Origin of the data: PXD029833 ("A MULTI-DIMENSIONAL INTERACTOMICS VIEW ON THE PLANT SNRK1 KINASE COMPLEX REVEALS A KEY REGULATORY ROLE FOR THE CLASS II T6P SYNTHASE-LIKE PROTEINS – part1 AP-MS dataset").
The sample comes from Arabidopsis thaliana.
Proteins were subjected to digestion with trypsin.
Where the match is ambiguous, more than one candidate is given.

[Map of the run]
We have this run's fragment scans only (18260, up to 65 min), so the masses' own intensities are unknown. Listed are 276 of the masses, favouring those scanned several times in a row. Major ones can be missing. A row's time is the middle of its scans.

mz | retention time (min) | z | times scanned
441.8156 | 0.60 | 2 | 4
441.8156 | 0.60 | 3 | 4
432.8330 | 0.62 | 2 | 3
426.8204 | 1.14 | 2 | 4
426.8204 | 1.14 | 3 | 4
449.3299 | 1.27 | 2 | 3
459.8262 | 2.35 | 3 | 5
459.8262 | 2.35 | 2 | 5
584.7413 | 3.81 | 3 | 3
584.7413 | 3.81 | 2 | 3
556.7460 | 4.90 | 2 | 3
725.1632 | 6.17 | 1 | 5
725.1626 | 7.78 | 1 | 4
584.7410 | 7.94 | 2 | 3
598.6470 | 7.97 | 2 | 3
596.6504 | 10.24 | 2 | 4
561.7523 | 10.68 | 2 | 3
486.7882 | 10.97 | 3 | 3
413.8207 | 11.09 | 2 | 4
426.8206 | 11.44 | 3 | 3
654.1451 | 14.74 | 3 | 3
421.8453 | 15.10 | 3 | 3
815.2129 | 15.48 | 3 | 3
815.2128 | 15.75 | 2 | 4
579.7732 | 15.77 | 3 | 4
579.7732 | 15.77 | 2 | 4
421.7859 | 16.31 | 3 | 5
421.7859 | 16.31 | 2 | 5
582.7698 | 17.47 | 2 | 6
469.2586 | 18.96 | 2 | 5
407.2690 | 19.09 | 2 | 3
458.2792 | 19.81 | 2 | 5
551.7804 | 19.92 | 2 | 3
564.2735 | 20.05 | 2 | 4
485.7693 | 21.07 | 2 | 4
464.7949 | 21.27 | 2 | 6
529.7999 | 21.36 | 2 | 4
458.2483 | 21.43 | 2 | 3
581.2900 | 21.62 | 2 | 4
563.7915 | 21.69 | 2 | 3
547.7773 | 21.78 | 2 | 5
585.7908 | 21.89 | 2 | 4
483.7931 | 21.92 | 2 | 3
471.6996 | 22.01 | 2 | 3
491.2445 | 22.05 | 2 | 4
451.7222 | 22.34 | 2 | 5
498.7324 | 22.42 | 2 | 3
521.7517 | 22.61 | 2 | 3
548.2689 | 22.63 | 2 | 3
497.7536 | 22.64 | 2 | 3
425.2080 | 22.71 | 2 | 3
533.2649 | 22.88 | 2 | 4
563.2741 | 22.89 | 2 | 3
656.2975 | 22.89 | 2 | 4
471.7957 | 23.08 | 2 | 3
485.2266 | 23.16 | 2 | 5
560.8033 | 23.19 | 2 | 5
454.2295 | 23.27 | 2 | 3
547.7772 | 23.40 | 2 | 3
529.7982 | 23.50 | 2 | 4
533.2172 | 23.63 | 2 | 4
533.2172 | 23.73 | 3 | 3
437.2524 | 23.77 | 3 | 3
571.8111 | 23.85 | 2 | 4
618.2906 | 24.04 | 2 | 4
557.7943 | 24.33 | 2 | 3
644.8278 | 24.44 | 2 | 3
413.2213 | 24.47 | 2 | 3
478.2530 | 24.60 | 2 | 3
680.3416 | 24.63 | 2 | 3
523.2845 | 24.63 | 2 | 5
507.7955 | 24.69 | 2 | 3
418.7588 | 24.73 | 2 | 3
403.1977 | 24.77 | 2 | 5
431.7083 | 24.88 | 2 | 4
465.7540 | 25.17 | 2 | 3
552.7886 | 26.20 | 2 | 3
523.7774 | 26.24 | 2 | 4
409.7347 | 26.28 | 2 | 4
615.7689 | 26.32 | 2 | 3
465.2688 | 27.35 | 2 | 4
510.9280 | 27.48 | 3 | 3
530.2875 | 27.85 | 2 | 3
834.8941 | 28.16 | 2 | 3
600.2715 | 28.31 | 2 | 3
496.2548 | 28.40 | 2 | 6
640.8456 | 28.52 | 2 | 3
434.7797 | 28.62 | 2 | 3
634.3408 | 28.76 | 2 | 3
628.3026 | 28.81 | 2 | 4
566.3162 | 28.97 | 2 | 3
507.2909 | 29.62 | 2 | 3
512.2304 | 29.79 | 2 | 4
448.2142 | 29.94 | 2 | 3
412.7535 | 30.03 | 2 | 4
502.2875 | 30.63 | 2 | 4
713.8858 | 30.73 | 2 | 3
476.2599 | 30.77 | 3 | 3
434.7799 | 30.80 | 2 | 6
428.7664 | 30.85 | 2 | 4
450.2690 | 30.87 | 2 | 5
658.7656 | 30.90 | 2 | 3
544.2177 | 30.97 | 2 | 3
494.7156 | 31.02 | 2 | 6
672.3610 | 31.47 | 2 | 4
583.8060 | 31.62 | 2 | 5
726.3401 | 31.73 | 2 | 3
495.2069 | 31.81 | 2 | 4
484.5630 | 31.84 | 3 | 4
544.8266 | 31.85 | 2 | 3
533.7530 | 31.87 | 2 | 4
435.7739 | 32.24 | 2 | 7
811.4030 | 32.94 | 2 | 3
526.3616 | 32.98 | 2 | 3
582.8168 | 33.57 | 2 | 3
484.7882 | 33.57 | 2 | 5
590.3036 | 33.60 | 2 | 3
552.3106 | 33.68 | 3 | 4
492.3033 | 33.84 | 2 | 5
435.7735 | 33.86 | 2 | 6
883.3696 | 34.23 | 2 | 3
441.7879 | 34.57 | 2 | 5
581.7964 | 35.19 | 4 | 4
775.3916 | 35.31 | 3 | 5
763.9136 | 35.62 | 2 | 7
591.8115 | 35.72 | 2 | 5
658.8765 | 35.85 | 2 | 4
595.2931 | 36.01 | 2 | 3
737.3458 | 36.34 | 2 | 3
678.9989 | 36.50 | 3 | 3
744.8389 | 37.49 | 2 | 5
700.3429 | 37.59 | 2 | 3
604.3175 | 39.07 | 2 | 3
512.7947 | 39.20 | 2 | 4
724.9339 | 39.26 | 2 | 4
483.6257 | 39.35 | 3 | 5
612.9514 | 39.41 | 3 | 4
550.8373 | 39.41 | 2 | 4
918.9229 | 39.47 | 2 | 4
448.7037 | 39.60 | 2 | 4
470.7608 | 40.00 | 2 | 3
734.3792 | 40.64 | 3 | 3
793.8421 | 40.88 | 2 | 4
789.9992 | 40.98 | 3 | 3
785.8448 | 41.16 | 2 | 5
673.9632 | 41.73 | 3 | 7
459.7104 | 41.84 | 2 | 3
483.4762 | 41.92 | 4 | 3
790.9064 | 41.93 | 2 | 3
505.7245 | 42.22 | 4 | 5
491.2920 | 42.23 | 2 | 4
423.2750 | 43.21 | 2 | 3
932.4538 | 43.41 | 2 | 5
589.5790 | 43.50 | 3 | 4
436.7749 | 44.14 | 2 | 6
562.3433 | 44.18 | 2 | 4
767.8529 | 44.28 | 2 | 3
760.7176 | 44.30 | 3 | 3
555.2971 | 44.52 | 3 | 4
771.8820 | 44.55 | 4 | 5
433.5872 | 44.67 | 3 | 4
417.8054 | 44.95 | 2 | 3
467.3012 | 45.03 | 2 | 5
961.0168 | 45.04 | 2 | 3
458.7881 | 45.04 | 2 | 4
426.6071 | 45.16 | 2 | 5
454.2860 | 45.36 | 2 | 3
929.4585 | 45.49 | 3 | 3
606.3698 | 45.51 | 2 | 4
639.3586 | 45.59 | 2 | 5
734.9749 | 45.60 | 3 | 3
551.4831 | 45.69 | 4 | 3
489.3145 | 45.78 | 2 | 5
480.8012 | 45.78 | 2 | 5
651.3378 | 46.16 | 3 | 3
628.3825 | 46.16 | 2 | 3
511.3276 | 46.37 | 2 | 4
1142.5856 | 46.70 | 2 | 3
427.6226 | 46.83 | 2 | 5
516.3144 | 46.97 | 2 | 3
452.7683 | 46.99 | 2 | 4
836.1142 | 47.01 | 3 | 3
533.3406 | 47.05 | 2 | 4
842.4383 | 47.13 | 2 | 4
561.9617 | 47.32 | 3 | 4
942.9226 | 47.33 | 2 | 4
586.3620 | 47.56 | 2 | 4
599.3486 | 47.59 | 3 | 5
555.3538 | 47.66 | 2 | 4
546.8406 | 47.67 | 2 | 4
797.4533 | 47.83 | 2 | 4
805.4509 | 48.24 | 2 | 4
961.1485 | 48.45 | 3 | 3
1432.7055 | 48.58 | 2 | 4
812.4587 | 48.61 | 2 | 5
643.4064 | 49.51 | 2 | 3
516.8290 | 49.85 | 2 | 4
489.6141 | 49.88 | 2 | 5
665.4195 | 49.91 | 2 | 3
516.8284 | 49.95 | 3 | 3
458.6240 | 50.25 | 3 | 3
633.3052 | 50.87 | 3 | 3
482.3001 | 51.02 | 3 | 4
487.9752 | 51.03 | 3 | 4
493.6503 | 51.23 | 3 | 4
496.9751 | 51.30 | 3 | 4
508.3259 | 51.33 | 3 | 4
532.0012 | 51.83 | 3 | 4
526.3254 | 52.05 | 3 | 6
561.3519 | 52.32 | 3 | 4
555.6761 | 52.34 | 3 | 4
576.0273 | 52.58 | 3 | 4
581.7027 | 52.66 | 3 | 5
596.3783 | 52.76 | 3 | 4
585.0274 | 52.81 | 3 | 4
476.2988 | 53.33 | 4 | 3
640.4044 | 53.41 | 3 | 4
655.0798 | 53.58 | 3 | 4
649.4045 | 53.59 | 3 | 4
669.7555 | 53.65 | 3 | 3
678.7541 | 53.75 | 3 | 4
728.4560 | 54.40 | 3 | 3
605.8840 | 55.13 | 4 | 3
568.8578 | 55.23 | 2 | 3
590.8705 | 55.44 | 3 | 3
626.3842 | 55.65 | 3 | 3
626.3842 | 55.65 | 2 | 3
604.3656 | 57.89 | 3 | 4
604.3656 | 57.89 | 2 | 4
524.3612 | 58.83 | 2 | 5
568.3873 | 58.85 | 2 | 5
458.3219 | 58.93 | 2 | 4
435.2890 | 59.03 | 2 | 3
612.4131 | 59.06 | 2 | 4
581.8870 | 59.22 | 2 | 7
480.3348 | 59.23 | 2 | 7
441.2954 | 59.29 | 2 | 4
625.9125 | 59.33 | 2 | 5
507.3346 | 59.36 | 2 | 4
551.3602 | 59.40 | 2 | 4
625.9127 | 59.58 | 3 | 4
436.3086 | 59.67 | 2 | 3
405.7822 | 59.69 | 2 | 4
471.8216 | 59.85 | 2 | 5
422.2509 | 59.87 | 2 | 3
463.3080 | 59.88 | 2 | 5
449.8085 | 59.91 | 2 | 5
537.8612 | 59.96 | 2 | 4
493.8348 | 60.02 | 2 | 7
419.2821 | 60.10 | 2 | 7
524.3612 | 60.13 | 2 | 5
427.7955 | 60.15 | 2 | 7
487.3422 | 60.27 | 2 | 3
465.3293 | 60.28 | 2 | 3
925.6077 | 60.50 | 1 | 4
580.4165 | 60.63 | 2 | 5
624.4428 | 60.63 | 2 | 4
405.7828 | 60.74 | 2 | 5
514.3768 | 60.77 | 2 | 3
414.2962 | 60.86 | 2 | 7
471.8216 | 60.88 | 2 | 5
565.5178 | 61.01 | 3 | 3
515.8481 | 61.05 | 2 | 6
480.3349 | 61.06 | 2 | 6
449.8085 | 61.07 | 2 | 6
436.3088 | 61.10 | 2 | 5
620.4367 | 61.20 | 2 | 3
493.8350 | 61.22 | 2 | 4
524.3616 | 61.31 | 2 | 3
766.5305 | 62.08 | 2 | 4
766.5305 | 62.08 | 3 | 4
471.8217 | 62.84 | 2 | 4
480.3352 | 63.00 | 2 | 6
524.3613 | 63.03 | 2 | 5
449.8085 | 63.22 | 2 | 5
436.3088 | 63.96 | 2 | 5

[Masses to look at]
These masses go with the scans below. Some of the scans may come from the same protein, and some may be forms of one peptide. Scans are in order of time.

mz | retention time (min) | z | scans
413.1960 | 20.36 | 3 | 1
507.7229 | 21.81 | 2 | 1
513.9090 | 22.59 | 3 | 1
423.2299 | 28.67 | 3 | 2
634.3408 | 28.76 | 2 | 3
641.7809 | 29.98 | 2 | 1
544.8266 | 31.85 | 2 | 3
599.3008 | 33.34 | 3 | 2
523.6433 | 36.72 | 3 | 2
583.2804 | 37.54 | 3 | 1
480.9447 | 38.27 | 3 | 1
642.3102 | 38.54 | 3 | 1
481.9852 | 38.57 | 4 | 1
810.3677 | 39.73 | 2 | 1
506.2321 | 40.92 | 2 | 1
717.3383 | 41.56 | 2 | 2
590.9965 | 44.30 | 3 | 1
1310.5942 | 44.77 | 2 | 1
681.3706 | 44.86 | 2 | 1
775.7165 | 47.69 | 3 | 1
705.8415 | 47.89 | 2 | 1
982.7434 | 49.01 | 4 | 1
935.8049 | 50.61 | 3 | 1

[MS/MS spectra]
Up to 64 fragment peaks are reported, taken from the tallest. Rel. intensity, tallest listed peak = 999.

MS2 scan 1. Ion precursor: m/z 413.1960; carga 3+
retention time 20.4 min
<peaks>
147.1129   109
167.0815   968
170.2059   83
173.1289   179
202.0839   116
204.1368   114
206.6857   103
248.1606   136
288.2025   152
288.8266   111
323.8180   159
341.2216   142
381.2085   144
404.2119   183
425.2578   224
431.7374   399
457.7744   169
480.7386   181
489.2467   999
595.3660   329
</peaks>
Best hit: EMDTDRELTK
Estimated probability: 95%
Competing matches: none in contention
Fragment assignments:
m/z 147.1129: y1
m/z 248.1606: y2
m/z 381.2085: y6^2
m/z 431.7374: y7^2
m/z 489.2467: y8^2
m/z 480.7386: y8-17^2

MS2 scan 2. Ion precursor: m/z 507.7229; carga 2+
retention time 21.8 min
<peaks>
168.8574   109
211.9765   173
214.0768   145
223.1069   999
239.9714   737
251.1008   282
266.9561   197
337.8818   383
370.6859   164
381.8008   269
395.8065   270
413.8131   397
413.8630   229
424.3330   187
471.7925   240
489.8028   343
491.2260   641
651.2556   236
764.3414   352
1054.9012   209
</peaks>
Best hit: SYIC(cam)PSC(cam)K
Estimated probability: 90%
Competing matches: none in contention
Fragment assignments:
m/z 491.2260: y4
m/z 651.2556: y5
m/z 764.3414: y6
m/z 251.1008: b2
m/z 223.1069: a2

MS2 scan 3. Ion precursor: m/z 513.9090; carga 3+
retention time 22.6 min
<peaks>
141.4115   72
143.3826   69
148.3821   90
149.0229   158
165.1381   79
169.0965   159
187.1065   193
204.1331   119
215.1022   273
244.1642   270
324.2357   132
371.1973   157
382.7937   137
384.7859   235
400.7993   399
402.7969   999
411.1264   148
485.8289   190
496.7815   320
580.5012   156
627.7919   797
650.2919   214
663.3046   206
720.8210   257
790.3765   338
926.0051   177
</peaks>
Best hit: VDAPETHTVC(cam)PEGK
Estimated probability: 90%
Competing matches: none in contention
Fragment assignments:
m/z 204.1331: y2
m/z 790.3765: y7
m/z 627.7919: y11^2
m/z 663.3046: y12^2
m/z 720.8210: y13^2
m/z 215.1022: b2
m/z 187.1065: a2

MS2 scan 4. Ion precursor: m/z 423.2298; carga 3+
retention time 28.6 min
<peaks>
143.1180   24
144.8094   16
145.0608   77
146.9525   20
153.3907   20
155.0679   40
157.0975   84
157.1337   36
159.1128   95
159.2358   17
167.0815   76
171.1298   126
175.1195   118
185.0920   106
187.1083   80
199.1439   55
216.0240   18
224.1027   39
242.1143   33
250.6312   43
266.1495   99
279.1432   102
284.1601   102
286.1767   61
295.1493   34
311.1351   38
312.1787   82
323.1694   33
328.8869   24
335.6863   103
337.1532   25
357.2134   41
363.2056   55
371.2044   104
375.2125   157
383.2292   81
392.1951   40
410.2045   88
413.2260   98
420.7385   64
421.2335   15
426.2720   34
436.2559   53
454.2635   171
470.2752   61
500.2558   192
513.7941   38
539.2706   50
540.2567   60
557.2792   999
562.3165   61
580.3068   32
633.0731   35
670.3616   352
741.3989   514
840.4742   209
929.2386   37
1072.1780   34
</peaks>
Best hit: SGPSVVALGSTHR
Estimated probability: 99%
Competing matches: none in contention
Fragment assignments:
m/z 175.1195: y1
m/z 312.1787: y2
m/z 413.2260: y3
m/z 500.2558: y4
m/z 250.6312: y4^2
m/z 557.2792: y5
m/z 279.1432: y5^2
m/z 670.3616: y6
m/z 335.6863: y6^2
m/z 741.3989: y7
m/z 371.2044: y7^2
m/z 840.4742: y8
m/z 420.7385: y8^2
m/z 470.2752: y9^2
m/z 513.7941: y10^2
m/z 562.3165: y11^2
m/z 375.2125: y11^3
m/z 145.0608: b2
m/z 242.1143: b3
m/z 295.1493: y2-17
m/z 539.2706: y5-18
m/z 540.2567: y5-17
m/z 224.1027: b3-18
m/z 311.1351: b4-18
m/z 410.2045: b5-18
m/z 580.3068: b7-18
m/z 157.0975: int(PS-28)
m/z 159.1128: int(SV-28)
m/z 167.0815: int(PS-18)
m/z 185.0920: int(PS)
m/z 187.1083: int(SV)
m/z 199.1439: int(VV)
m/z 266.1495: int(PSV-18)
m/z 284.1601: int(PSV)
m/z 286.1767: int(SVV)
m/z 357.2134: int(SVVA)
m/z 383.2292: int(PSVV)
m/z 454.2635: int(PSVVA)

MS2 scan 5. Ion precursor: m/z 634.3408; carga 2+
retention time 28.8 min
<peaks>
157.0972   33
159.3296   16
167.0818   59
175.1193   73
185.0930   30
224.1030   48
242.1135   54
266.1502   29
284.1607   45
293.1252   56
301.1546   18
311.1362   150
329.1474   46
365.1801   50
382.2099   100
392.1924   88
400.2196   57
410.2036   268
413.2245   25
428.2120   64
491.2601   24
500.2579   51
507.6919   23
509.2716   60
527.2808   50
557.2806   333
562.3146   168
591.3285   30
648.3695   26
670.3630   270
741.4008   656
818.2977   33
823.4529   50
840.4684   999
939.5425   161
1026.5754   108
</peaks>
The same neutral mass as scan 4, at another charge and at about the same time. The peaks in common include scan 4's y1, y3, y4, y5, y6, y7, y8 and y11^2.
Best hit: SGPSVVALGSTHR
Estimated probability: 99%
Competing matches: none in contention
Fragment assignments:
m/z 175.1193: y1
m/z 413.2245: y3
m/z 500.2579: y4
m/z 557.2806: y5
m/z 670.3630: y6
m/z 741.4008: y7
m/z 840.4684: y8
m/z 939.5425: y9
m/z 1026.5754: y10
m/z 562.3146: y11^2
m/z 242.1135: b3
m/z 329.1474: b4
m/z 428.2120: b5
m/z 527.2808: b6
m/z 823.4529: y8-17
m/z 224.1030: b3-18
m/z 311.1362: b4-18
m/z 410.2036: b5-18
m/z 509.2716: b6-18
m/z 400.2196: a5
m/z 157.0972: int(PS-28)
m/z 167.0818: int(PS-18)
m/z 185.0930: int(PS)
m/z 266.1502: int(PSV-18)
m/z 284.1607: int(PSV)

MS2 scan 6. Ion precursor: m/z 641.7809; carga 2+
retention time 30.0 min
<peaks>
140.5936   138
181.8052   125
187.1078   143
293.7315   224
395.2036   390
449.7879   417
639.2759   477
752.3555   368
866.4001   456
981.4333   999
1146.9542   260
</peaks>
Best hit: SDVDNLEDGYR
Estimated probability: 99%
Competing matches: none in contention
Fragment assignments:
m/z 395.2036: y3
m/z 639.2759: y5
m/z 752.3555: y6
m/z 866.4001: y7
m/z 981.4333: y8

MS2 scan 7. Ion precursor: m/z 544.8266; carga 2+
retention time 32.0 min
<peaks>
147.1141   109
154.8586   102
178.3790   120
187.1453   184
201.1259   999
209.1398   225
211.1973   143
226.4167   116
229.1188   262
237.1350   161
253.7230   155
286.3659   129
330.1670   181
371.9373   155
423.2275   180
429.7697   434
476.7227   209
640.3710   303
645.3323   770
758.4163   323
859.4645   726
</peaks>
Best hit: unknown

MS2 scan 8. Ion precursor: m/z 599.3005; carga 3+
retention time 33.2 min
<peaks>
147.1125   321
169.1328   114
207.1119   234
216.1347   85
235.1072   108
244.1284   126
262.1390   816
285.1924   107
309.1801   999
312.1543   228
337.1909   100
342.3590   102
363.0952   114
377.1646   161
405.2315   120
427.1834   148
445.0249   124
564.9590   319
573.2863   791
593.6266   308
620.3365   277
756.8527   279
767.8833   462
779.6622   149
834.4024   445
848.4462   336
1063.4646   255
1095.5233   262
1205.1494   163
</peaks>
Best hit: KGVSFTIDC(cam)SKPVDDK
Estimated probability: 99%
Competing matches: none in contention
Fragment assignments:
m/z 147.1125: y1
m/z 262.1390: y2
m/z 377.1646: y3
m/z 573.2863: y5
m/z 1063.4646: y9
m/z 834.4024: y15^2
m/z 285.1924: b3
m/z 620.3365: b6
m/z 848.4462: b8
m/z 1095.5233: b10
m/z 767.8833: b14^2
m/z 244.1284: y2-18
m/z 593.6266: parent-17^3
m/z 207.1119: int(SF-28)
m/z 216.1347: int(SK)
m/z 235.1072: int(SF)
m/z 312.1543: int(PVD)
m/z 363.0952: int(DC(cam)S)
m/z 427.1834: int(PVDD)

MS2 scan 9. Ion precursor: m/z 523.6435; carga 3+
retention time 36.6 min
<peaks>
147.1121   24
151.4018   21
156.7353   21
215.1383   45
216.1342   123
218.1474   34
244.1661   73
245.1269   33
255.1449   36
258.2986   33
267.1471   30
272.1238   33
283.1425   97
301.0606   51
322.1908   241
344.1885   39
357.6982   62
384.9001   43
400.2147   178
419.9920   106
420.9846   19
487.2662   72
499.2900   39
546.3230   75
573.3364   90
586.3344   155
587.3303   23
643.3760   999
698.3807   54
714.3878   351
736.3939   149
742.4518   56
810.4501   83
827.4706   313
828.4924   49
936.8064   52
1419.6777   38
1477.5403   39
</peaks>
Best hit: KNPFVQLVPSSKPK
Estimated probability: 99%
Competing matches: none in contention
Fragment assignments:
m/z 147.1121: y1
m/z 244.1661: y2
m/z 546.3230: y5
m/z 643.3760: y6
m/z 322.1908: y6^2
m/z 742.4518: y7
m/z 487.2662: b4
m/z 586.3344: b5
m/z 714.3878: b6
m/z 357.6982: b6^2
m/z 827.4706: b7
m/z 810.4501: b7-17
m/z 216.1342: int(SK)
m/z 245.1269: int(PF)
m/z 272.1238: int(PSS)
m/z 400.2147: int(PSSK)

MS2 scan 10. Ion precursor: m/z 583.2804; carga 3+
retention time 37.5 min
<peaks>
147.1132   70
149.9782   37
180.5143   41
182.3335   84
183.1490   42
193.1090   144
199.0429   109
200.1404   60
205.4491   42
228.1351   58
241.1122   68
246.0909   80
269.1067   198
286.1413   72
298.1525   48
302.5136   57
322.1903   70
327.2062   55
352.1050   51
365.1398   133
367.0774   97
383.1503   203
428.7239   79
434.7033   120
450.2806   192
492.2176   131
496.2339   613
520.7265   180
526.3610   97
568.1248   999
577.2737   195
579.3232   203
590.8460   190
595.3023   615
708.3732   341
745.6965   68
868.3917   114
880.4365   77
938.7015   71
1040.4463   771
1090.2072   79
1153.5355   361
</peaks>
Best hit: HMNLVLGDC(cam)EEFRK
Estimated probability: 99%
Competing matches: none in contention
Fragment assignments:
m/z 147.1132: y1
m/z 450.2806: y3
m/z 579.3232: y4
m/z 868.3917: y6
m/z 434.7033: y6^2
m/z 492.2176: y7^2
m/z 1153.5355: y9
m/z 577.2737: y9^2
m/z 269.1067: b2
m/z 383.1503: b3
m/z 496.2339: b4
m/z 595.3023: b5
m/z 298.1525: b5^2
m/z 708.3732: b6
m/z 880.4365: b8
m/z 1040.4463: b9
m/z 520.7265: b9^2
m/z 365.1398: b3-18
m/z 241.1122: a2
m/z 200.1404: int(NL-28)
m/z 228.1351: int(NL)
m/z 246.0909: int(MN)
m/z 286.1413: int(LGD)

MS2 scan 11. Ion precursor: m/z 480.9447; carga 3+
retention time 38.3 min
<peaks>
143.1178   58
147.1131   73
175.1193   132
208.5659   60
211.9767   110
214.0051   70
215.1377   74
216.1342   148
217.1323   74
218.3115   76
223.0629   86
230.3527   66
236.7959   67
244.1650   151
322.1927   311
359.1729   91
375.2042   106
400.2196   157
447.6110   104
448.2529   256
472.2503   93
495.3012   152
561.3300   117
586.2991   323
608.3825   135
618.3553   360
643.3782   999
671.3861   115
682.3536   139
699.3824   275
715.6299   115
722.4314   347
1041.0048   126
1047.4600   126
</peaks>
Against scan 9, this peptide measures about 128.10 Da lighter. Recurring here: that scan's y1, y2, y6 and y6^2. Shifted by that mass: that scan's b4 to 359.1729 (b3 here), b6 to 586.2991 (b5 here), b7 to 699.3824 (b6 here).
Best hit: NPFVQLVPSSKPK
Estimated probability: 99%
Competing matches: none in contention
Fragment assignments:
m/z 147.1131: y1
m/z 244.1650: y2
m/z 643.3782: y6
m/z 322.1927: y6^2
m/z 359.1729: b3
m/z 586.2991: b5
m/z 699.3824: b6
m/z 682.3536: b6-17
m/z 671.3861: a6
m/z 216.1342: int(SK)
m/z 375.2042: int(FVQ)
m/z 400.2196: int(PSSK)

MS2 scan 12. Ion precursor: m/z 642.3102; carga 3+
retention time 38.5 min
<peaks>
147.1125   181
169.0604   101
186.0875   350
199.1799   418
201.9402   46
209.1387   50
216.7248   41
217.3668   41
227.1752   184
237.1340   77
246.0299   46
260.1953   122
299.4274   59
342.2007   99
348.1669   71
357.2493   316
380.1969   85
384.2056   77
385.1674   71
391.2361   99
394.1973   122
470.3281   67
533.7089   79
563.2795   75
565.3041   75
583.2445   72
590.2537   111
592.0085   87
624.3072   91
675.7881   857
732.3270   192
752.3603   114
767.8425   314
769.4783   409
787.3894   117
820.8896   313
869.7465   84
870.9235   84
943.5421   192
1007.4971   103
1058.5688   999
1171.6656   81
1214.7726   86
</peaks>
Best hit: GQVHVEHMC(cam)SNALAMIK
Estimated probability: 99%
Competing matches: none in contention
Fragment assignments:
m/z 147.1125: y1
m/z 260.1953: y2
m/z 391.2361: y3
m/z 1007.4971: y9
m/z 752.3603: y13^2
m/z 820.8896: y14^2
m/z 186.0875: b2
m/z 787.3894: b7
m/z 394.1973: b7^2
m/z 583.2445: b10^2
m/z 675.7881: b12^2
m/z 732.3270: b13^2
m/z 767.8425: b14^2
m/z 169.0604: b2-17
m/z 209.1387: int(VH-28)
m/z 237.1340: int(VH)

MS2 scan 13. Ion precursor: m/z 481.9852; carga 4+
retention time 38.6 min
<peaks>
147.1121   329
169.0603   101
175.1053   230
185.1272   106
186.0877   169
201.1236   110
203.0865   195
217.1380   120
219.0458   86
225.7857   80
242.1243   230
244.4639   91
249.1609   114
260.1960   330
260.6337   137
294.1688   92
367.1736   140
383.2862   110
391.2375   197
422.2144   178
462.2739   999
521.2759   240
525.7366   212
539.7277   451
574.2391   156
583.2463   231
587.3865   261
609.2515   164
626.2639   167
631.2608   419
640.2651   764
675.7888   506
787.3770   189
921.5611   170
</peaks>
Same neutral mass as scan 12, at another charge and at about the same time. Shared peaks include that scan's b2, b7, b10^2, b12^2, y1, y2 and y3.
Best hit: GQVHVEHMC(cam)SNALAMIK
Estimated probability: 99%
Competing matches: none in contention
Fragment assignments:
m/z 147.1121: y1
m/z 260.1960: y2
m/z 391.2375: y3
m/z 462.2739: y4
m/z 186.0877: b2
m/z 422.2144: b4
m/z 521.2759: b5
m/z 787.3770: b7
m/z 539.7277: b9^2
m/z 583.2463: b10^2
m/z 640.2651: b11^2
m/z 675.7888: b12^2
m/z 169.0603: b2-17
m/z 574.2391: b10-18^2
m/z 631.2608: b11-18^2
m/z 185.1272: int(AL)
m/z 203.0865: int(AM)

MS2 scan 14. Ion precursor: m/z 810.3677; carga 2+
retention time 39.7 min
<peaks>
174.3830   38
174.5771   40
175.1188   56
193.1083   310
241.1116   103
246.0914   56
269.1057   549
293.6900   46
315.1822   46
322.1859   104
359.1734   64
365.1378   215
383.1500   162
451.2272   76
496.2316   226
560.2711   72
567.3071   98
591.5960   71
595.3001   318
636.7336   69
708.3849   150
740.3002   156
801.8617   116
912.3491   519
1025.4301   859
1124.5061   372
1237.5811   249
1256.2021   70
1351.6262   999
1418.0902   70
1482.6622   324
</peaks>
Relative to scan 10, this peptide measures about 128.10 Da lighter. Recurring here: scan 10's b2, b3, b4, b5 and b6. Shifted by that mass: that scan's y3 to 322.1859 (y2 here), y4 to 451.2272 (y3 here), y6 to 740.3002 (y5 here), y9 to 1025.4301 (y8 here).
Best hit: HMNLVLGDC(cam)EEFR
Estimated probability: 99%
Competing matches: none in contention
Fragment assignments:
m/z 175.1188: y1
m/z 322.1859: y2
m/z 451.2272: y3
m/z 740.3002: y5
m/z 912.3491: y7
m/z 1025.4301: y8
m/z 1124.5061: y9
m/z 1237.5811: y10
m/z 1351.6262: y11
m/z 1482.6622: y12
m/z 269.1057: b2
m/z 383.1500: b3
m/z 496.2316: b4
m/z 595.3001: b5
m/z 708.3849: b6
m/z 365.1378: b3-18
m/z 241.1116: a2
m/z 567.3071: a5
m/z 801.8617: parent-17^2
m/z 246.0914: int(MN)
m/z 359.1734: int(MNL)

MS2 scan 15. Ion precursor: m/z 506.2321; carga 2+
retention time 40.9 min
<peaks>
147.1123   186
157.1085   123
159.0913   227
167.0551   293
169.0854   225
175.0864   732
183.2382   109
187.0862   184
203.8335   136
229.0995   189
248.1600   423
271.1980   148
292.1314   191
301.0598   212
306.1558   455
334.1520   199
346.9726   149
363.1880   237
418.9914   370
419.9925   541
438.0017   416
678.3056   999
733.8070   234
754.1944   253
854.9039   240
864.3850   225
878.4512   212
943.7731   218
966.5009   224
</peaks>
Best hit: FWWEDTK
Estimated probability: 98%
Competing matches: none in contention
Fragment assignments:
m/z 147.1123: y1
m/z 248.1600: y2
m/z 363.1880: y3
m/z 678.3056: y5
m/z 864.3850: y6
m/z 334.1520: b2
m/z 306.1558: a2
m/z 159.0913: Imm-W

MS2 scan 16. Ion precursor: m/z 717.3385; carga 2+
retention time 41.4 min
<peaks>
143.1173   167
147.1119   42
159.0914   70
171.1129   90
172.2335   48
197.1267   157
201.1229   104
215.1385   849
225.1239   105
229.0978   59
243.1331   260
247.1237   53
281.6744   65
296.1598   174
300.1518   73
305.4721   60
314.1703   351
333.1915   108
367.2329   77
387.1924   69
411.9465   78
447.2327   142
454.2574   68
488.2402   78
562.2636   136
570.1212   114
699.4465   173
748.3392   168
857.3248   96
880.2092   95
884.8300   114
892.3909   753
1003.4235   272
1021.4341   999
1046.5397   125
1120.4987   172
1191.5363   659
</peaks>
Best hit: EIAVEGSWDNWK
Estimated probability: 99%
Competing matches: none in contention
Fragment assignments:
m/z 147.1119: y1
m/z 333.1915: y2
m/z 447.2327: y3
m/z 562.2636: y4
m/z 748.3392: y5
m/z 892.3909: y7
m/z 1021.4341: y8
m/z 1120.4987: y9
m/z 1191.5363: y10
m/z 243.1331: b2
m/z 314.1703: b3
m/z 1003.4235: y8-18
m/z 225.1239: b2-18
m/z 296.1598: b3-18
m/z 215.1385: a2
m/z 143.1173: int(AV-28)
m/z 171.1129: int(AV)
m/z 300.1518: int(AVE)
m/z 159.0914: Imm-W

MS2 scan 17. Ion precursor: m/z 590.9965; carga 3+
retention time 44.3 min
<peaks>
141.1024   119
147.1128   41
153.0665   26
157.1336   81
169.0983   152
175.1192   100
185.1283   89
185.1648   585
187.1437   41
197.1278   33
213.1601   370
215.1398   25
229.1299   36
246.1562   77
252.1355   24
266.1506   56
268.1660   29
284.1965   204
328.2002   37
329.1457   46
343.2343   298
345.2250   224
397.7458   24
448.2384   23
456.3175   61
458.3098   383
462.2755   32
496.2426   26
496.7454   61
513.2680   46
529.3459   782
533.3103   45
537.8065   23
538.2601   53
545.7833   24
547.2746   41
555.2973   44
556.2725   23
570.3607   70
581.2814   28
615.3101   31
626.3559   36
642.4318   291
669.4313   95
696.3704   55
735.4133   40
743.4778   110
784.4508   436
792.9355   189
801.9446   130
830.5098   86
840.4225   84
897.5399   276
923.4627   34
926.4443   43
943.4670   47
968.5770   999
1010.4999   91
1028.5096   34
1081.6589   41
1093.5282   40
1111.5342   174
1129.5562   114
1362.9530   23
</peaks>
Best hit: APPPGLYSGTSTLALVAR
Estimated probability: 99%
Competing matches: none in contention
Fragment assignments:
m/z 175.1192: y1
m/z 246.1562: y2
m/z 345.2250: y3
m/z 458.3098: y4
m/z 529.3459: y5
m/z 642.4318: y6
m/z 743.4778: y7
m/z 830.5098: y8
m/z 801.9446: y16^2
m/z 169.0983: b2
m/z 266.1506: b3
m/z 533.3103: b6
m/z 696.3704: b7
m/z 840.4225: b9
m/z 1028.5096: b11
m/z 1129.5562: b12
m/z 229.1299: y2-17
m/z 328.2002: y3-17
m/z 792.9355: y16-18^2
m/z 923.4627: b10-18
m/z 1010.4999: b11-18
m/z 1111.5342: b12-18
m/z 141.1024: a2
m/z 157.1336: int(LA-28)
m/z 185.1283: int(LA)
m/z 187.1437: int(TL-28)
m/z 197.1278: int(TL-18)
m/z 215.1398: int(TL)
m/z 252.1355: int(PPG)
m/z 268.1660: int(PGL)
m/z 462.2755: int(PPPGL)
m/z 615.3101: int(PPGLYS)
Further peaks fit a co-eluting peptide: VIALDVNLPVK, charge 2, m/z 590.87; its peaks: y1 147.1128, b2 213.1601, b3 284.1965, y3 343.2343, y4 456.3175, y5 570.3607, y6 669.4313, y8 897.5399, y9 968.5770, y10 1081.6589

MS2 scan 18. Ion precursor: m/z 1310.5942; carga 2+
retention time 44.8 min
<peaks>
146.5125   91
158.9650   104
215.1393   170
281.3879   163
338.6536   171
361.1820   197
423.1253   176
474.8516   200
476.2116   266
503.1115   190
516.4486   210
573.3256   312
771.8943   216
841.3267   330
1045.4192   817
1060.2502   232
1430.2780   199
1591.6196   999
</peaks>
Best hit: TLISSAITNQGTC(cam)LDGFSYDDADR
Estimated probability: 90%
Competing matches: none in contention
Fragment assignments:
m/z 361.1820: y3
m/z 476.2116: y4
m/z 841.3267: y7
m/z 1045.4192: y9
m/z 1591.6196: y14
m/z 215.1393: b2
m/z 573.3256: b6

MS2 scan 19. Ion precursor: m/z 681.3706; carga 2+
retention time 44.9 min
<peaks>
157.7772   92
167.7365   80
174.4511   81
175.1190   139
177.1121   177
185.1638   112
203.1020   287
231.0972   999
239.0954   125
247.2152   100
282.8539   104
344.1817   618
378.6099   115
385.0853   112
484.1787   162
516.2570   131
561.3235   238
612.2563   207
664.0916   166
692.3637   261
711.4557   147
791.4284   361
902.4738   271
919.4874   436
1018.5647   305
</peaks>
Best hit: TELVQVMVDVTK
Estimated probability: 99%
Competing matches: none in contention
Fragment assignments:
m/z 561.3235: y5
m/z 692.3637: y6
m/z 791.4284: y7
m/z 919.4874: y8
m/z 1018.5647: y9
m/z 231.0972: b2
m/z 344.1817: b3
m/z 902.4738: y8-17
m/z 203.1020: a2

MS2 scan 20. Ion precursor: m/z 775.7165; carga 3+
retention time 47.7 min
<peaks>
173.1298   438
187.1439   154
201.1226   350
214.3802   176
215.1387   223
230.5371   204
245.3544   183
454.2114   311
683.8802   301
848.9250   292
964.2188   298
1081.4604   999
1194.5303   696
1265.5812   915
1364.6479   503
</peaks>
Best hit: VTLTNTMSLVALSSC(cam)GHVFC(cam)K
Estimated probability: 90%
Competing matches: none in contention
Fragment assignments:
m/z 454.2114: y3
m/z 1081.4604: y9
m/z 1194.5303: y10
m/z 1265.5812: y11
m/z 1364.6479: y12
m/z 201.1226: b2
m/z 173.1298: a2
m/z 187.1439: int(TL-28)
m/z 215.1387: int(TL)

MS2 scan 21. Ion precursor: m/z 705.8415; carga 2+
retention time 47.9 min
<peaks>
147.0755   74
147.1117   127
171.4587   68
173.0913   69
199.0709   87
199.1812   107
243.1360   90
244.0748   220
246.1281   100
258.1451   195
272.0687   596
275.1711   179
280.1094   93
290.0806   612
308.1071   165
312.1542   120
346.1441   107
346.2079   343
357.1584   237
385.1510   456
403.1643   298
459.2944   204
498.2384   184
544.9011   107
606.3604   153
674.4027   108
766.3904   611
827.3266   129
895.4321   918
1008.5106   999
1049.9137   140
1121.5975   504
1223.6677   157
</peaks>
Best hit: EC(cam)ILEC(cam)FLAQK
Estimated probability: 99%
Competing matches: none in contention
Fragment assignments:
m/z 147.1117: y1
m/z 275.1711: y2
m/z 346.2079: y3
m/z 459.2944: y4
m/z 606.3604: y5
m/z 766.3904: y6
m/z 895.4321: y7
m/z 1008.5106: y8
m/z 1121.5975: y9
m/z 290.0806: b2
m/z 403.1643: b3
m/z 258.1451: y2-17
m/z 272.0687: b2-18
m/z 385.1510: b3-18
m/z 498.2384: b4-18
m/z 280.1094: int(C(cam)F-28)
m/z 308.1071: int(C(cam)F)

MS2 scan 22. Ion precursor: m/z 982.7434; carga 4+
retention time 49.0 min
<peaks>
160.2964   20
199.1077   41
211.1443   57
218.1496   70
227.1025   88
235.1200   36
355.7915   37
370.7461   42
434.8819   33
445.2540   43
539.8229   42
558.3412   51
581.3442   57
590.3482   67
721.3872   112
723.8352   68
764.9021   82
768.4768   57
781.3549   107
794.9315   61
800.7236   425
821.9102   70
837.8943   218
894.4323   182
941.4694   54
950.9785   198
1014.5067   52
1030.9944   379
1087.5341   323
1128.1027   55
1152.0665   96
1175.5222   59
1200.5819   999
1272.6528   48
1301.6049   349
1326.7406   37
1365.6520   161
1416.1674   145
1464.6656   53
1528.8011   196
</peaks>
Best hit: IPLPHPLINTTEDSPELC(cam)LIIDDRPESGLTEEDAK
Estimated probability: 90%
Competing matches: none in contention
Fragment assignments:
m/z 218.1496: y2
m/z 723.8352: y13^2
m/z 781.3549: y14^2
m/z 837.8943: y15^2
m/z 894.4323: y16^2
m/z 950.9785: y17^2
m/z 1030.9944: y18^2
m/z 1087.5341: y19^2
m/z 1152.0665: y20^2
m/z 1200.5819: y21^2
m/z 800.7236: y21^3
m/z 1301.6049: y23^2
m/z 211.1443: b2
m/z 558.3412: b5
m/z 768.4768: b7
m/z 1326.7406: b12
m/z 721.3872: b13^2
m/z 1528.8011: b14
m/z 764.9021: b14^2
m/z 1014.5067: b18^2
m/z 539.8229: b10-18^2
m/z 590.3482: b11-18^2
m/z 199.1077: int(PE-28)
m/z 227.1025: int(PE)
m/z 235.1200: int(PH)
m/z 445.2540: int(PLPH)

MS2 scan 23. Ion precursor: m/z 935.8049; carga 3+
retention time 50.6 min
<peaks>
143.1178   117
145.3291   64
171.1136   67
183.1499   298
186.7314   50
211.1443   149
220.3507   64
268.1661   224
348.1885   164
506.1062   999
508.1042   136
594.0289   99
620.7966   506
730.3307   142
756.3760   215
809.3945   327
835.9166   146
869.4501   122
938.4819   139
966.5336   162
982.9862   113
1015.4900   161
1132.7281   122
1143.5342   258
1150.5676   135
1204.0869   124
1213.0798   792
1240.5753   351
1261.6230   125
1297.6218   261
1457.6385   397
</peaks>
Best hit: GLPLPTDDTLILVC(cam)GPPGMMEHISGGK
Estimated probability: 90%
Competing matches: none in contention
Fragment assignments:
m/z 348.1885: y4
m/z 1143.5342: y11
m/z 1240.5753: y12
m/z 620.7966: y12^2
m/z 1297.6218: y13
m/z 1457.6385: y14
m/z 1213.0798: y23^2
m/z 171.1136: b2
m/z 268.1661: b3
m/z 1204.0869: y23-18^2
m/z 143.1178: a2
m/z 183.1499: int(LP-28)
m/z 211.1443: int(LP)

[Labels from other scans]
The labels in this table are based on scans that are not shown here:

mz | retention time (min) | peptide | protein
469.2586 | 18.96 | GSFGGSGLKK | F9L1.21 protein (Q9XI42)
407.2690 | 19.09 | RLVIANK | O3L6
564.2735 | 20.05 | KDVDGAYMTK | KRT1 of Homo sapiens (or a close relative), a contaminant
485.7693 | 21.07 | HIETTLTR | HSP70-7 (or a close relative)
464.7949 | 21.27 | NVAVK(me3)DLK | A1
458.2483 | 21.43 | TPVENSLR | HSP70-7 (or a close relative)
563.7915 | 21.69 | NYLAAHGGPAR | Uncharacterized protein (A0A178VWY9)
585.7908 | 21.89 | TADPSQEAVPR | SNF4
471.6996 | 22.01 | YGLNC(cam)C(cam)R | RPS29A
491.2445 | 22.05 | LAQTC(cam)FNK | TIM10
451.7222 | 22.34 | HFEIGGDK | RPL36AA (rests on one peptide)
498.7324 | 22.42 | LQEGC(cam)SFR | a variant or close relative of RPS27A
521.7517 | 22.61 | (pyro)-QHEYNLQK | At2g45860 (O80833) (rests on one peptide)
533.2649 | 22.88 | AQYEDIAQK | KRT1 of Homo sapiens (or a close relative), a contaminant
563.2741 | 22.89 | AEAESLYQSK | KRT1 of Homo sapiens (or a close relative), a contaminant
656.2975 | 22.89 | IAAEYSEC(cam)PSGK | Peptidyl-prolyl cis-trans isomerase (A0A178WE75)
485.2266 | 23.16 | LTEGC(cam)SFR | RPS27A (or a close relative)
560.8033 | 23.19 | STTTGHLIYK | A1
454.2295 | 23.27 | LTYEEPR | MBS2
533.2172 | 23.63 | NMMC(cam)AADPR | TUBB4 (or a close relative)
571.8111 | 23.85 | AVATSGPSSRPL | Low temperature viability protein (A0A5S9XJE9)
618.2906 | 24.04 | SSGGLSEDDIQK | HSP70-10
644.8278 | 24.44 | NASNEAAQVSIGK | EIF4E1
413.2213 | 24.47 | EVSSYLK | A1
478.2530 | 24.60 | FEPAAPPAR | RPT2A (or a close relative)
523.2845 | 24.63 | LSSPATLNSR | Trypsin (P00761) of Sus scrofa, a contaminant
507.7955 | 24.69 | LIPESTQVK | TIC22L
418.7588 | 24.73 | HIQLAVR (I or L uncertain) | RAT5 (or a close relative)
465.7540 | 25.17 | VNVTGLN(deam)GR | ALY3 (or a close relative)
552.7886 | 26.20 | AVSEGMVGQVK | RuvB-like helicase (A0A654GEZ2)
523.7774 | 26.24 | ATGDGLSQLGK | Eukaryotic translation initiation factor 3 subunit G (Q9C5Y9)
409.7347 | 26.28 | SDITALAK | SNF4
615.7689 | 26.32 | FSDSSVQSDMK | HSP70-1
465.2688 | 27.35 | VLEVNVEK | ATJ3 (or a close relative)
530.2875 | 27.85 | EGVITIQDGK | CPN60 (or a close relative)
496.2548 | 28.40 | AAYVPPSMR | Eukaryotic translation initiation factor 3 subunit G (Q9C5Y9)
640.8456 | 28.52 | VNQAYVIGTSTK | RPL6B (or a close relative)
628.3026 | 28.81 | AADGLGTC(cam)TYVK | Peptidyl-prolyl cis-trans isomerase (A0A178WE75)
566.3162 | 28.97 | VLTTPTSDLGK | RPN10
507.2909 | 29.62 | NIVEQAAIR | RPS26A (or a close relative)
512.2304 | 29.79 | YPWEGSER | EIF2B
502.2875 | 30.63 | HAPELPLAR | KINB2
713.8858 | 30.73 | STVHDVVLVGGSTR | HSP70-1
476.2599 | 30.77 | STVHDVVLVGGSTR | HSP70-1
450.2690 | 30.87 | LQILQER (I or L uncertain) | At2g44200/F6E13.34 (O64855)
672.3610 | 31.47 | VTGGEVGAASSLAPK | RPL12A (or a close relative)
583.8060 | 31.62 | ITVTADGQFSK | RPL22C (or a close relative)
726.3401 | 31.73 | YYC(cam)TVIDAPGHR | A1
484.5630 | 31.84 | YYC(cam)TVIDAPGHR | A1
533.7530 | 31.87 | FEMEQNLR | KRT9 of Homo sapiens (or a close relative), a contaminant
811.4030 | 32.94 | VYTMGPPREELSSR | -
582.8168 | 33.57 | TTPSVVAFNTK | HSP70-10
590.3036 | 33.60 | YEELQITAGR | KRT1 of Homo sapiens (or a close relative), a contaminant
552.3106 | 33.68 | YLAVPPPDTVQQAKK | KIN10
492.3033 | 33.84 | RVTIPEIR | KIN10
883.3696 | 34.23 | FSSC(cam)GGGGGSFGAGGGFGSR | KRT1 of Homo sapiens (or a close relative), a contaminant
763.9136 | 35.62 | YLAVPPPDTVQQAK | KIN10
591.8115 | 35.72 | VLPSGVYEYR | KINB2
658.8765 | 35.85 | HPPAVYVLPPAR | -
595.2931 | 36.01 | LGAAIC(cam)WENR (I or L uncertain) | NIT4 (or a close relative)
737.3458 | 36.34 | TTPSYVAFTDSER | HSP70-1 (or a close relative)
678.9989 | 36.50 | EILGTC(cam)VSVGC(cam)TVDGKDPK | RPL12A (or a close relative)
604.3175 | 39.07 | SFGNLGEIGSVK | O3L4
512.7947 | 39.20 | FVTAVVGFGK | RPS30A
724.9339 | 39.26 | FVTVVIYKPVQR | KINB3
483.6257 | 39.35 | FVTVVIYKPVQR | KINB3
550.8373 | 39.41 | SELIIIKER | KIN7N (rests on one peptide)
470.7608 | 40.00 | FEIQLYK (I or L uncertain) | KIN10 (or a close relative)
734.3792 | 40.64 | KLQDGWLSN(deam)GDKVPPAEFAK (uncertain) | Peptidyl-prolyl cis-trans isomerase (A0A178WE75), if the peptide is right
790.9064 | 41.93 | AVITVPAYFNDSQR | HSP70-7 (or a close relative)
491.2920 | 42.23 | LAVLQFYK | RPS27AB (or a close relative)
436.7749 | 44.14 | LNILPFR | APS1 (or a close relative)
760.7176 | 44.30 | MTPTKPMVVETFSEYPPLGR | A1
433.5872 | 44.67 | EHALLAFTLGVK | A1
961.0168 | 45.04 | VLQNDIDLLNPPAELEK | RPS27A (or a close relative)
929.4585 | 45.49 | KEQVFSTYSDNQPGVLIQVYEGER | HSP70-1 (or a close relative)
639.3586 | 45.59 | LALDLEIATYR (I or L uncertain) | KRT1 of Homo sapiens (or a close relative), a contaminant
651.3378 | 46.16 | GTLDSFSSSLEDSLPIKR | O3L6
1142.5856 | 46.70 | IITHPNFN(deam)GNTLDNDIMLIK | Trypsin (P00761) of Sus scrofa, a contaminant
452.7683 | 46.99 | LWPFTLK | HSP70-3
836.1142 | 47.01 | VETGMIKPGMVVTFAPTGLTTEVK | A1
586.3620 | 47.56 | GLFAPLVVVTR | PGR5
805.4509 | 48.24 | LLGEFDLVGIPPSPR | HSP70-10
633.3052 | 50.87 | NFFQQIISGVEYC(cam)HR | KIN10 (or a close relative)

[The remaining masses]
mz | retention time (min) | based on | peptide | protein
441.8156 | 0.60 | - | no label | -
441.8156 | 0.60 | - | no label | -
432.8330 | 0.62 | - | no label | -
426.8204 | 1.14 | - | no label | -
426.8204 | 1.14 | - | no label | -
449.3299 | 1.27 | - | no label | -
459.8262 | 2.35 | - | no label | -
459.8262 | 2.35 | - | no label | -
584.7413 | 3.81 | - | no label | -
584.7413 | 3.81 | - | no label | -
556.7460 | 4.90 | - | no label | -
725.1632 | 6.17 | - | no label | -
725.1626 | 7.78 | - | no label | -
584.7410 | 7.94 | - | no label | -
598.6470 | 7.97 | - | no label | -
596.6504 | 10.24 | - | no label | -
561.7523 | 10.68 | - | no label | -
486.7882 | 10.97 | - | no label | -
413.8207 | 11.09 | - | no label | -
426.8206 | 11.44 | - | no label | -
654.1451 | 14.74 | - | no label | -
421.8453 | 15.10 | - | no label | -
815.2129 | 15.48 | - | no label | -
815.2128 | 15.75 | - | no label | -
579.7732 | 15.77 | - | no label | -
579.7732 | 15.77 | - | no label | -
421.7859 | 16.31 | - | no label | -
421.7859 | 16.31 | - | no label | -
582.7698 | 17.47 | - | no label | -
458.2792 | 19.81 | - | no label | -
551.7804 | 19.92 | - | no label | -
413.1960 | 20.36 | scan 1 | EMDTDRELTK | F4F15.150
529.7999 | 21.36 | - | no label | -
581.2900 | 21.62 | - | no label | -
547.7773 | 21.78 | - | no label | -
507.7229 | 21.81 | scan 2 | SYIC(cam)PSC(cam)K | CSU1
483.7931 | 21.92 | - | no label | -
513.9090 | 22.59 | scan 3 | VDAPETHTVC(cam)PEGK | CSU1
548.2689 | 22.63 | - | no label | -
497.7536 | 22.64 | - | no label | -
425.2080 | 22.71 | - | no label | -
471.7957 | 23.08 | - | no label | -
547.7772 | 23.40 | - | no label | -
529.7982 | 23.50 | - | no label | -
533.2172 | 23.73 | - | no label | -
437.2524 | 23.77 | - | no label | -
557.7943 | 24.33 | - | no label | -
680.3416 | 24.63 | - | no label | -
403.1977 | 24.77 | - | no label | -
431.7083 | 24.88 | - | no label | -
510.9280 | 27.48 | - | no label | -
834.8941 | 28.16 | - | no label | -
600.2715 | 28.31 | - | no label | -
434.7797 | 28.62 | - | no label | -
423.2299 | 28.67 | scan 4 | SGPSVVALGSTHR | KINB2
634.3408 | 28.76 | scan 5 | SGPSVVALGSTHR | KINB2
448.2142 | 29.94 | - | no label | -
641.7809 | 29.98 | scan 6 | SDVDNLEDGYR | WRKY57
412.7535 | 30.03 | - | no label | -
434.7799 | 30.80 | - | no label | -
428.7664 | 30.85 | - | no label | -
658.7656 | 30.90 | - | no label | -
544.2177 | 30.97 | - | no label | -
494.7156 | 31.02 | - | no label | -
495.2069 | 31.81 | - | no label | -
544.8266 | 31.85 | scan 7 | no label | -
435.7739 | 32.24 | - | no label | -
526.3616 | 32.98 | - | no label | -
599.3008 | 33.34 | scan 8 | KGVSFTIDC(cam)SKPVDDK | RPL22C (or a close relative)
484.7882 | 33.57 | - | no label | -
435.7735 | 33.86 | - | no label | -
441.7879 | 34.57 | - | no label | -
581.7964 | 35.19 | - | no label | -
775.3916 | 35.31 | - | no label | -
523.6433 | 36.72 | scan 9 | KNPFVQLVPSSKPK | At2g40430
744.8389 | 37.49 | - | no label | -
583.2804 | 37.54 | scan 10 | HMNLVLGDC(cam)EEFRK | Small nuclear ribonucleoprotein-associated protein (A0A384KCA8)
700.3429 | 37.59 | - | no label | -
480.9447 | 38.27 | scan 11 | NPFVQLVPSSKPK | At2g40430
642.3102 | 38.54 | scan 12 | GQVHVEHMC(cam)SNALAMIK | PME2
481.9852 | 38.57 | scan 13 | GQVHVEHMC(cam)SNALAMIK | PME2
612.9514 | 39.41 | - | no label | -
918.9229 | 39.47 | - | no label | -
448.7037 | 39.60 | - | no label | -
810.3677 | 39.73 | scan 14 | HMNLVLGDC(cam)EEFR | Small nuclear ribonucleoprotein-associated protein (A0A384KCA8)
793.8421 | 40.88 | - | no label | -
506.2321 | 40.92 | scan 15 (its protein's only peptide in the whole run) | FWWEDTK | Uncharacterized protein (A0A178VE73) (rests on one peptide)
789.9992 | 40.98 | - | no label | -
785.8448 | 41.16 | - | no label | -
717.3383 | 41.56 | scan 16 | EIAVEGSWDNWK | KINB2
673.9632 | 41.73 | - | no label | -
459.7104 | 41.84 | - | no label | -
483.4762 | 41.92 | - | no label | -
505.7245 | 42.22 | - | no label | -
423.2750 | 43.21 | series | likely a PEG-type polymer or detergent, one of a series 44.026 Da apart in neutral mass | -
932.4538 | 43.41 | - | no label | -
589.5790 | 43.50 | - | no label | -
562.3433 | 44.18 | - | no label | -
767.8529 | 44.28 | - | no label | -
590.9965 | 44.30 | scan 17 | APPPGLYSGTSTLALVAR | ATP synthase E chain (A0A654F4D6)
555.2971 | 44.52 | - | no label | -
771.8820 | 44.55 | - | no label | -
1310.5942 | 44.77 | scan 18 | TLISSAITNQGTC(cam)LDGFSYDDADR | PME2
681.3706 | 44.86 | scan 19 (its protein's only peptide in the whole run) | TELVQVMVDVTK | hypothetical protein (A0A178UGH0) (rests on one peptide)
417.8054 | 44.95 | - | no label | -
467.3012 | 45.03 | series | likely a PEG-type polymer or detergent, one of a series 44.026 Da apart in neutral mass | -
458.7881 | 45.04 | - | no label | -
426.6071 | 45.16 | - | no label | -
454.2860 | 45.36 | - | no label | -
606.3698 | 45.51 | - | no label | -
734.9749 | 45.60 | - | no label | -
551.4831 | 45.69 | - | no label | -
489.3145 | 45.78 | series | likely a PEG-type polymer or detergent, one of a series 44.026 Da apart in neutral mass | -
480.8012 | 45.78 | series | likely a PEG-type polymer or detergent, one of a series 44.026 Da apart in neutral mass | -
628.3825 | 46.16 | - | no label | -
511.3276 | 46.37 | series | likely a PEG-type polymer or detergent, one of a series 44.026 Da apart in neutral mass | -
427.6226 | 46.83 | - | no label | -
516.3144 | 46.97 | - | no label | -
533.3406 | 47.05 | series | likely a PEG-type polymer or detergent, one of a series 44.026 Da apart in neutral mass | -
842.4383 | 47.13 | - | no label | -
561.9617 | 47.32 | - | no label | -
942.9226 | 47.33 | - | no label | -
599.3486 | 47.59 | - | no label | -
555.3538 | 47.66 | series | likely a PEG-type polymer or detergent, one of a series 44.026 Da apart in neutral mass | -
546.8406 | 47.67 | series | likely a PEG-type polymer or detergent, one of a series 44.026 Da apart in neutral mass | -
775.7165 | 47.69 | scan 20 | VTLTNTMSLVALSSC(cam)GHVFC(cam)K | CSU1
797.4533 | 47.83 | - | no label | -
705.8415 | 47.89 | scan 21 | EC(cam)ILEC(cam)FLAQK | CSU1
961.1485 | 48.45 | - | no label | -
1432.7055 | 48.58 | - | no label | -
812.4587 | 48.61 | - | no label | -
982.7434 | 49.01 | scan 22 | IPLPHPLINTTEDSPELC(cam)LIIDDRPESGLTEEDAK | Ribosomal protein L1p/L10e family (A0A5S9X6F2)
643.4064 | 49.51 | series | likely a PEG-type polymer or detergent, one of a series 44.026 Da apart in neutral mass | -
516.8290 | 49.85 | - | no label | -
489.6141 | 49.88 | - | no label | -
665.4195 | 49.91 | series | likely a PEG-type polymer or detergent, one of a series 44.026 Da apart in neutral mass | -
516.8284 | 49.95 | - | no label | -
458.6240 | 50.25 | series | likely a PEG-type polymer or detergent, one of a series 44.026 Da apart in neutral mass | -
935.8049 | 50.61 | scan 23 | GLPLPTDDTLILVC(cam)GPPGMMEHISGGK | CBR2
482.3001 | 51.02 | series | likely a PEG-type polymer or detergent, one of a series 44.026 Da apart in neutral mass | -
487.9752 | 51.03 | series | likely a PEG-type polymer or detergent, one of a series 44.026 Da apart in neutral mass | -
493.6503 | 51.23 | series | likely a PEG-type polymer or detergent, one of a series 44.026 Da apart in neutral mass | -
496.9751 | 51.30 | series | likely a PEG-type polymer or detergent, one of a series 44.026 Da apart in neutral mass | -
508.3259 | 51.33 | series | likely a PEG-type polymer or detergent, one of a series 44.026 Da apart in neutral mass | -
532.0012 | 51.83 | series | likely a PEG-type polymer or detergent, one of a series 44.026 Da apart in neutral mass | -
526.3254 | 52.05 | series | likely a PEG-type polymer or detergent, one of a series 44.026 Da apart in neutral mass | -
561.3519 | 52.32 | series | likely a PEG-type polymer or detergent, one of a series 44.026 Da apart in neutral mass | -
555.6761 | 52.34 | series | likely a PEG-type polymer or detergent, one of a series 44.026 Da apart in neutral mass | -
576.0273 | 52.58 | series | likely a PEG-type polymer or detergent, one of a series 44.026 Da apart in neutral mass | -
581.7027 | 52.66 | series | likely a PEG-type polymer or detergent, one of a series 44.026 Da apart in neutral mass | -
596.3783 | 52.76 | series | likely a PEG-type polymer or detergent, one of a series 44.026 Da apart in neutral mass | -
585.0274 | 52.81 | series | likely a PEG-type polymer or detergent, one of a series 44.026 Da apart in neutral mass | -
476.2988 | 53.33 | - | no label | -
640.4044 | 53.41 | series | likely a PEG-type polymer or detergent, one of a series 44.026 Da apart in neutral mass | -
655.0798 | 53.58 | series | likely a PEG-type polymer or detergent, one of a series 44.026 Da apart in neutral mass | -
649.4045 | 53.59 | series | likely a PEG-type polymer or detergent, one of a series 44.026 Da apart in neutral mass | -
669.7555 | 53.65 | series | likely a PEG-type polymer or detergent, one of a series 44.026 Da apart in neutral mass | -
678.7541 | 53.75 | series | likely a PEG-type polymer or detergent, one of a series 44.026 Da apart in neutral mass | -
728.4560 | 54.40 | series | likely a PEG-type polymer or detergent, one of a series 44.026 Da apart in neutral mass | -
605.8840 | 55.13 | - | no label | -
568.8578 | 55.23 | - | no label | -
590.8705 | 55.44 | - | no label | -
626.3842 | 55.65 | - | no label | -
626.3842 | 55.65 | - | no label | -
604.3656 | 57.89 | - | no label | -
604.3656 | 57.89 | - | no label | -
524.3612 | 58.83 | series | likely a PEG-type polymer or detergent, one of a series 44.026 Da apart in neutral mass | -
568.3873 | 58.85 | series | likely a PEG-type polymer or detergent, one of a series 44.026 Da apart in neutral mass | -
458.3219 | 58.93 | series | likely a PEG-type polymer or detergent, one of a series 44.026 Da apart in neutral mass | -
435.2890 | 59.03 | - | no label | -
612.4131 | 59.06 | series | likely a PEG-type polymer or detergent, one of a series 44.026 Da apart in neutral mass | -
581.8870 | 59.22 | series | likely a PEG-type polymer or detergent, one of a series 44.026 Da apart in neutral mass | -
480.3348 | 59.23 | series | likely a PEG-type polymer or detergent, one of a series 44.026 Da apart in neutral mass | -
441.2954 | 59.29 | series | likely a PEG-type polymer or detergent, one of a series 44.026 Da apart in neutral mass | -
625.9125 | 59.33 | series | likely a PEG-type polymer or detergent, one of a series 44.026 Da apart in neutral mass | -
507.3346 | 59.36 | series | likely a PEG-type polymer or detergent, one of a series 44.026 Da apart in neutral mass | -
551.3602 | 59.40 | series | likely a PEG-type polymer or detergent, one of a series 44.026 Da apart in neutral mass | -
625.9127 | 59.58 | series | likely a PEG-type polymer or detergent, one of a series 44.026 Da apart in neutral mass | -
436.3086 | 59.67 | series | likely a PEG-type polymer or detergent, one of a series 44.026 Da apart in neutral mass | -
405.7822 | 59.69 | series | likely a PEG-type polymer or detergent, one of a series 44.026 Da apart in neutral mass | -
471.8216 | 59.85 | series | likely a PEG-type polymer or detergent, one of a series 44.026 Da apart in neutral mass | -
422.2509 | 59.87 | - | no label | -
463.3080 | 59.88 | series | likely a PEG-type polymer or detergent, one of a series 44.026 Da apart in neutral mass | -
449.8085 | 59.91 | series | likely a PEG-type polymer or detergent, one of a series 44.026 Da apart in neutral mass | -
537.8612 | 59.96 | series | likely a PEG-type polymer or detergent, one of a series 44.026 Da apart in neutral mass | -
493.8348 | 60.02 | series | likely a PEG-type polymer or detergent, one of a series 44.026 Da apart in neutral mass | -
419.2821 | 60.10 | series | likely a PEG-type polymer or detergent, one of a series 44.026 Da apart in neutral mass | -
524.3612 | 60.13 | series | likely a PEG-type polymer or detergent, one of a series 44.026 Da apart in neutral mass | -
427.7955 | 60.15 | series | likely a PEG-type polymer or detergent, one of a series 44.026 Da apart in neutral mass | -
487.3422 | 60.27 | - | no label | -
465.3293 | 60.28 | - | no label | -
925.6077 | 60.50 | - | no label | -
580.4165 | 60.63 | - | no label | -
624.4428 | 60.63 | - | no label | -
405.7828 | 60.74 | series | likely a PEG-type polymer or detergent, one of a series 44.026 Da apart in neutral mass | -
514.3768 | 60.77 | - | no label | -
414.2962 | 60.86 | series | likely a PEG-type polymer or detergent, one of a series 44.026 Da apart in neutral mass | -
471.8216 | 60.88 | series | likely a PEG-type polymer or detergent, one of a series 44.026 Da apart in neutral mass | -
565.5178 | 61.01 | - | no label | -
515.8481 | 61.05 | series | likely a PEG-type polymer or detergent, one of a series 44.026 Da apart in neutral mass | -
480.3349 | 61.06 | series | likely a PEG-type polymer or detergent, one of a series 44.026 Da apart in neutral mass | -
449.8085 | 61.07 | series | likely a PEG-type polymer or detergent, one of a series 44.026 Da apart in neutral mass | -
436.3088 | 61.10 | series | likely a PEG-type polymer or detergent, one of a series 44.026 Da apart in neutral mass | -
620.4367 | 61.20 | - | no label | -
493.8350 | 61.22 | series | likely a PEG-type polymer or detergent, one of a series 44.026 Da apart in neutral mass | -
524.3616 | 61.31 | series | likely a PEG-type polymer or detergent, one of a series 44.026 Da apart in neutral mass | -
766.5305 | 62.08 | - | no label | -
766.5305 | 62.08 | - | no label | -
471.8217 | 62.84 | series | likely a PEG-type polymer or detergent, one of a series 44.026 Da apart in neutral mass | -
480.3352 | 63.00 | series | likely a PEG-type polymer or detergent, one of a series 44.026 Da apart in neutral mass | -
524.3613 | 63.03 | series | likely a PEG-type polymer or detergent, one of a series 44.026 Da apart in neutral mass | -
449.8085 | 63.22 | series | likely a PEG-type polymer or detergent, one of a series 44.026 Da apart in neutral mass | -
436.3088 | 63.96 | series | likely a PEG-type polymer or detergent, one of a series 44.026 Da apart in neutral mass | -

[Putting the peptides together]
- Scans 2, 3, 20 and 21: 4 peptides of E3 ubiquitin-protein ligase CSU1 (CSU1, Q9SY88). These scans cover residues 65-75, 169-182 and 218-246 of its 310 residues.
- Scans 4, 5 and 16: 2 peptides of SNF1-related protein kinase regulatory subunit beta-2 (KINB2, Q9SCY5). These scans cover residues 114-125 and 261-273 of its 289 residues.
- Scans 9 and 11: 2 peptides of Ribosome biogenesis protein NOP53 (At2g40430, O22892). These scans cover residues 80-93 of its 442 residues.
- Scans 10 and 14: 2 peptides of Small nuclear ribonucleoprotein-associated protein (At4g20440, A0A384KCA8). These scans cover residues 37-50 of its 257 residues.
- Scans 12, 13 and 18: 2 peptides of Pectinesterase 2 (PME2, Q42534). These scans cover residues 169-192 and 201-217 of its 587 residues.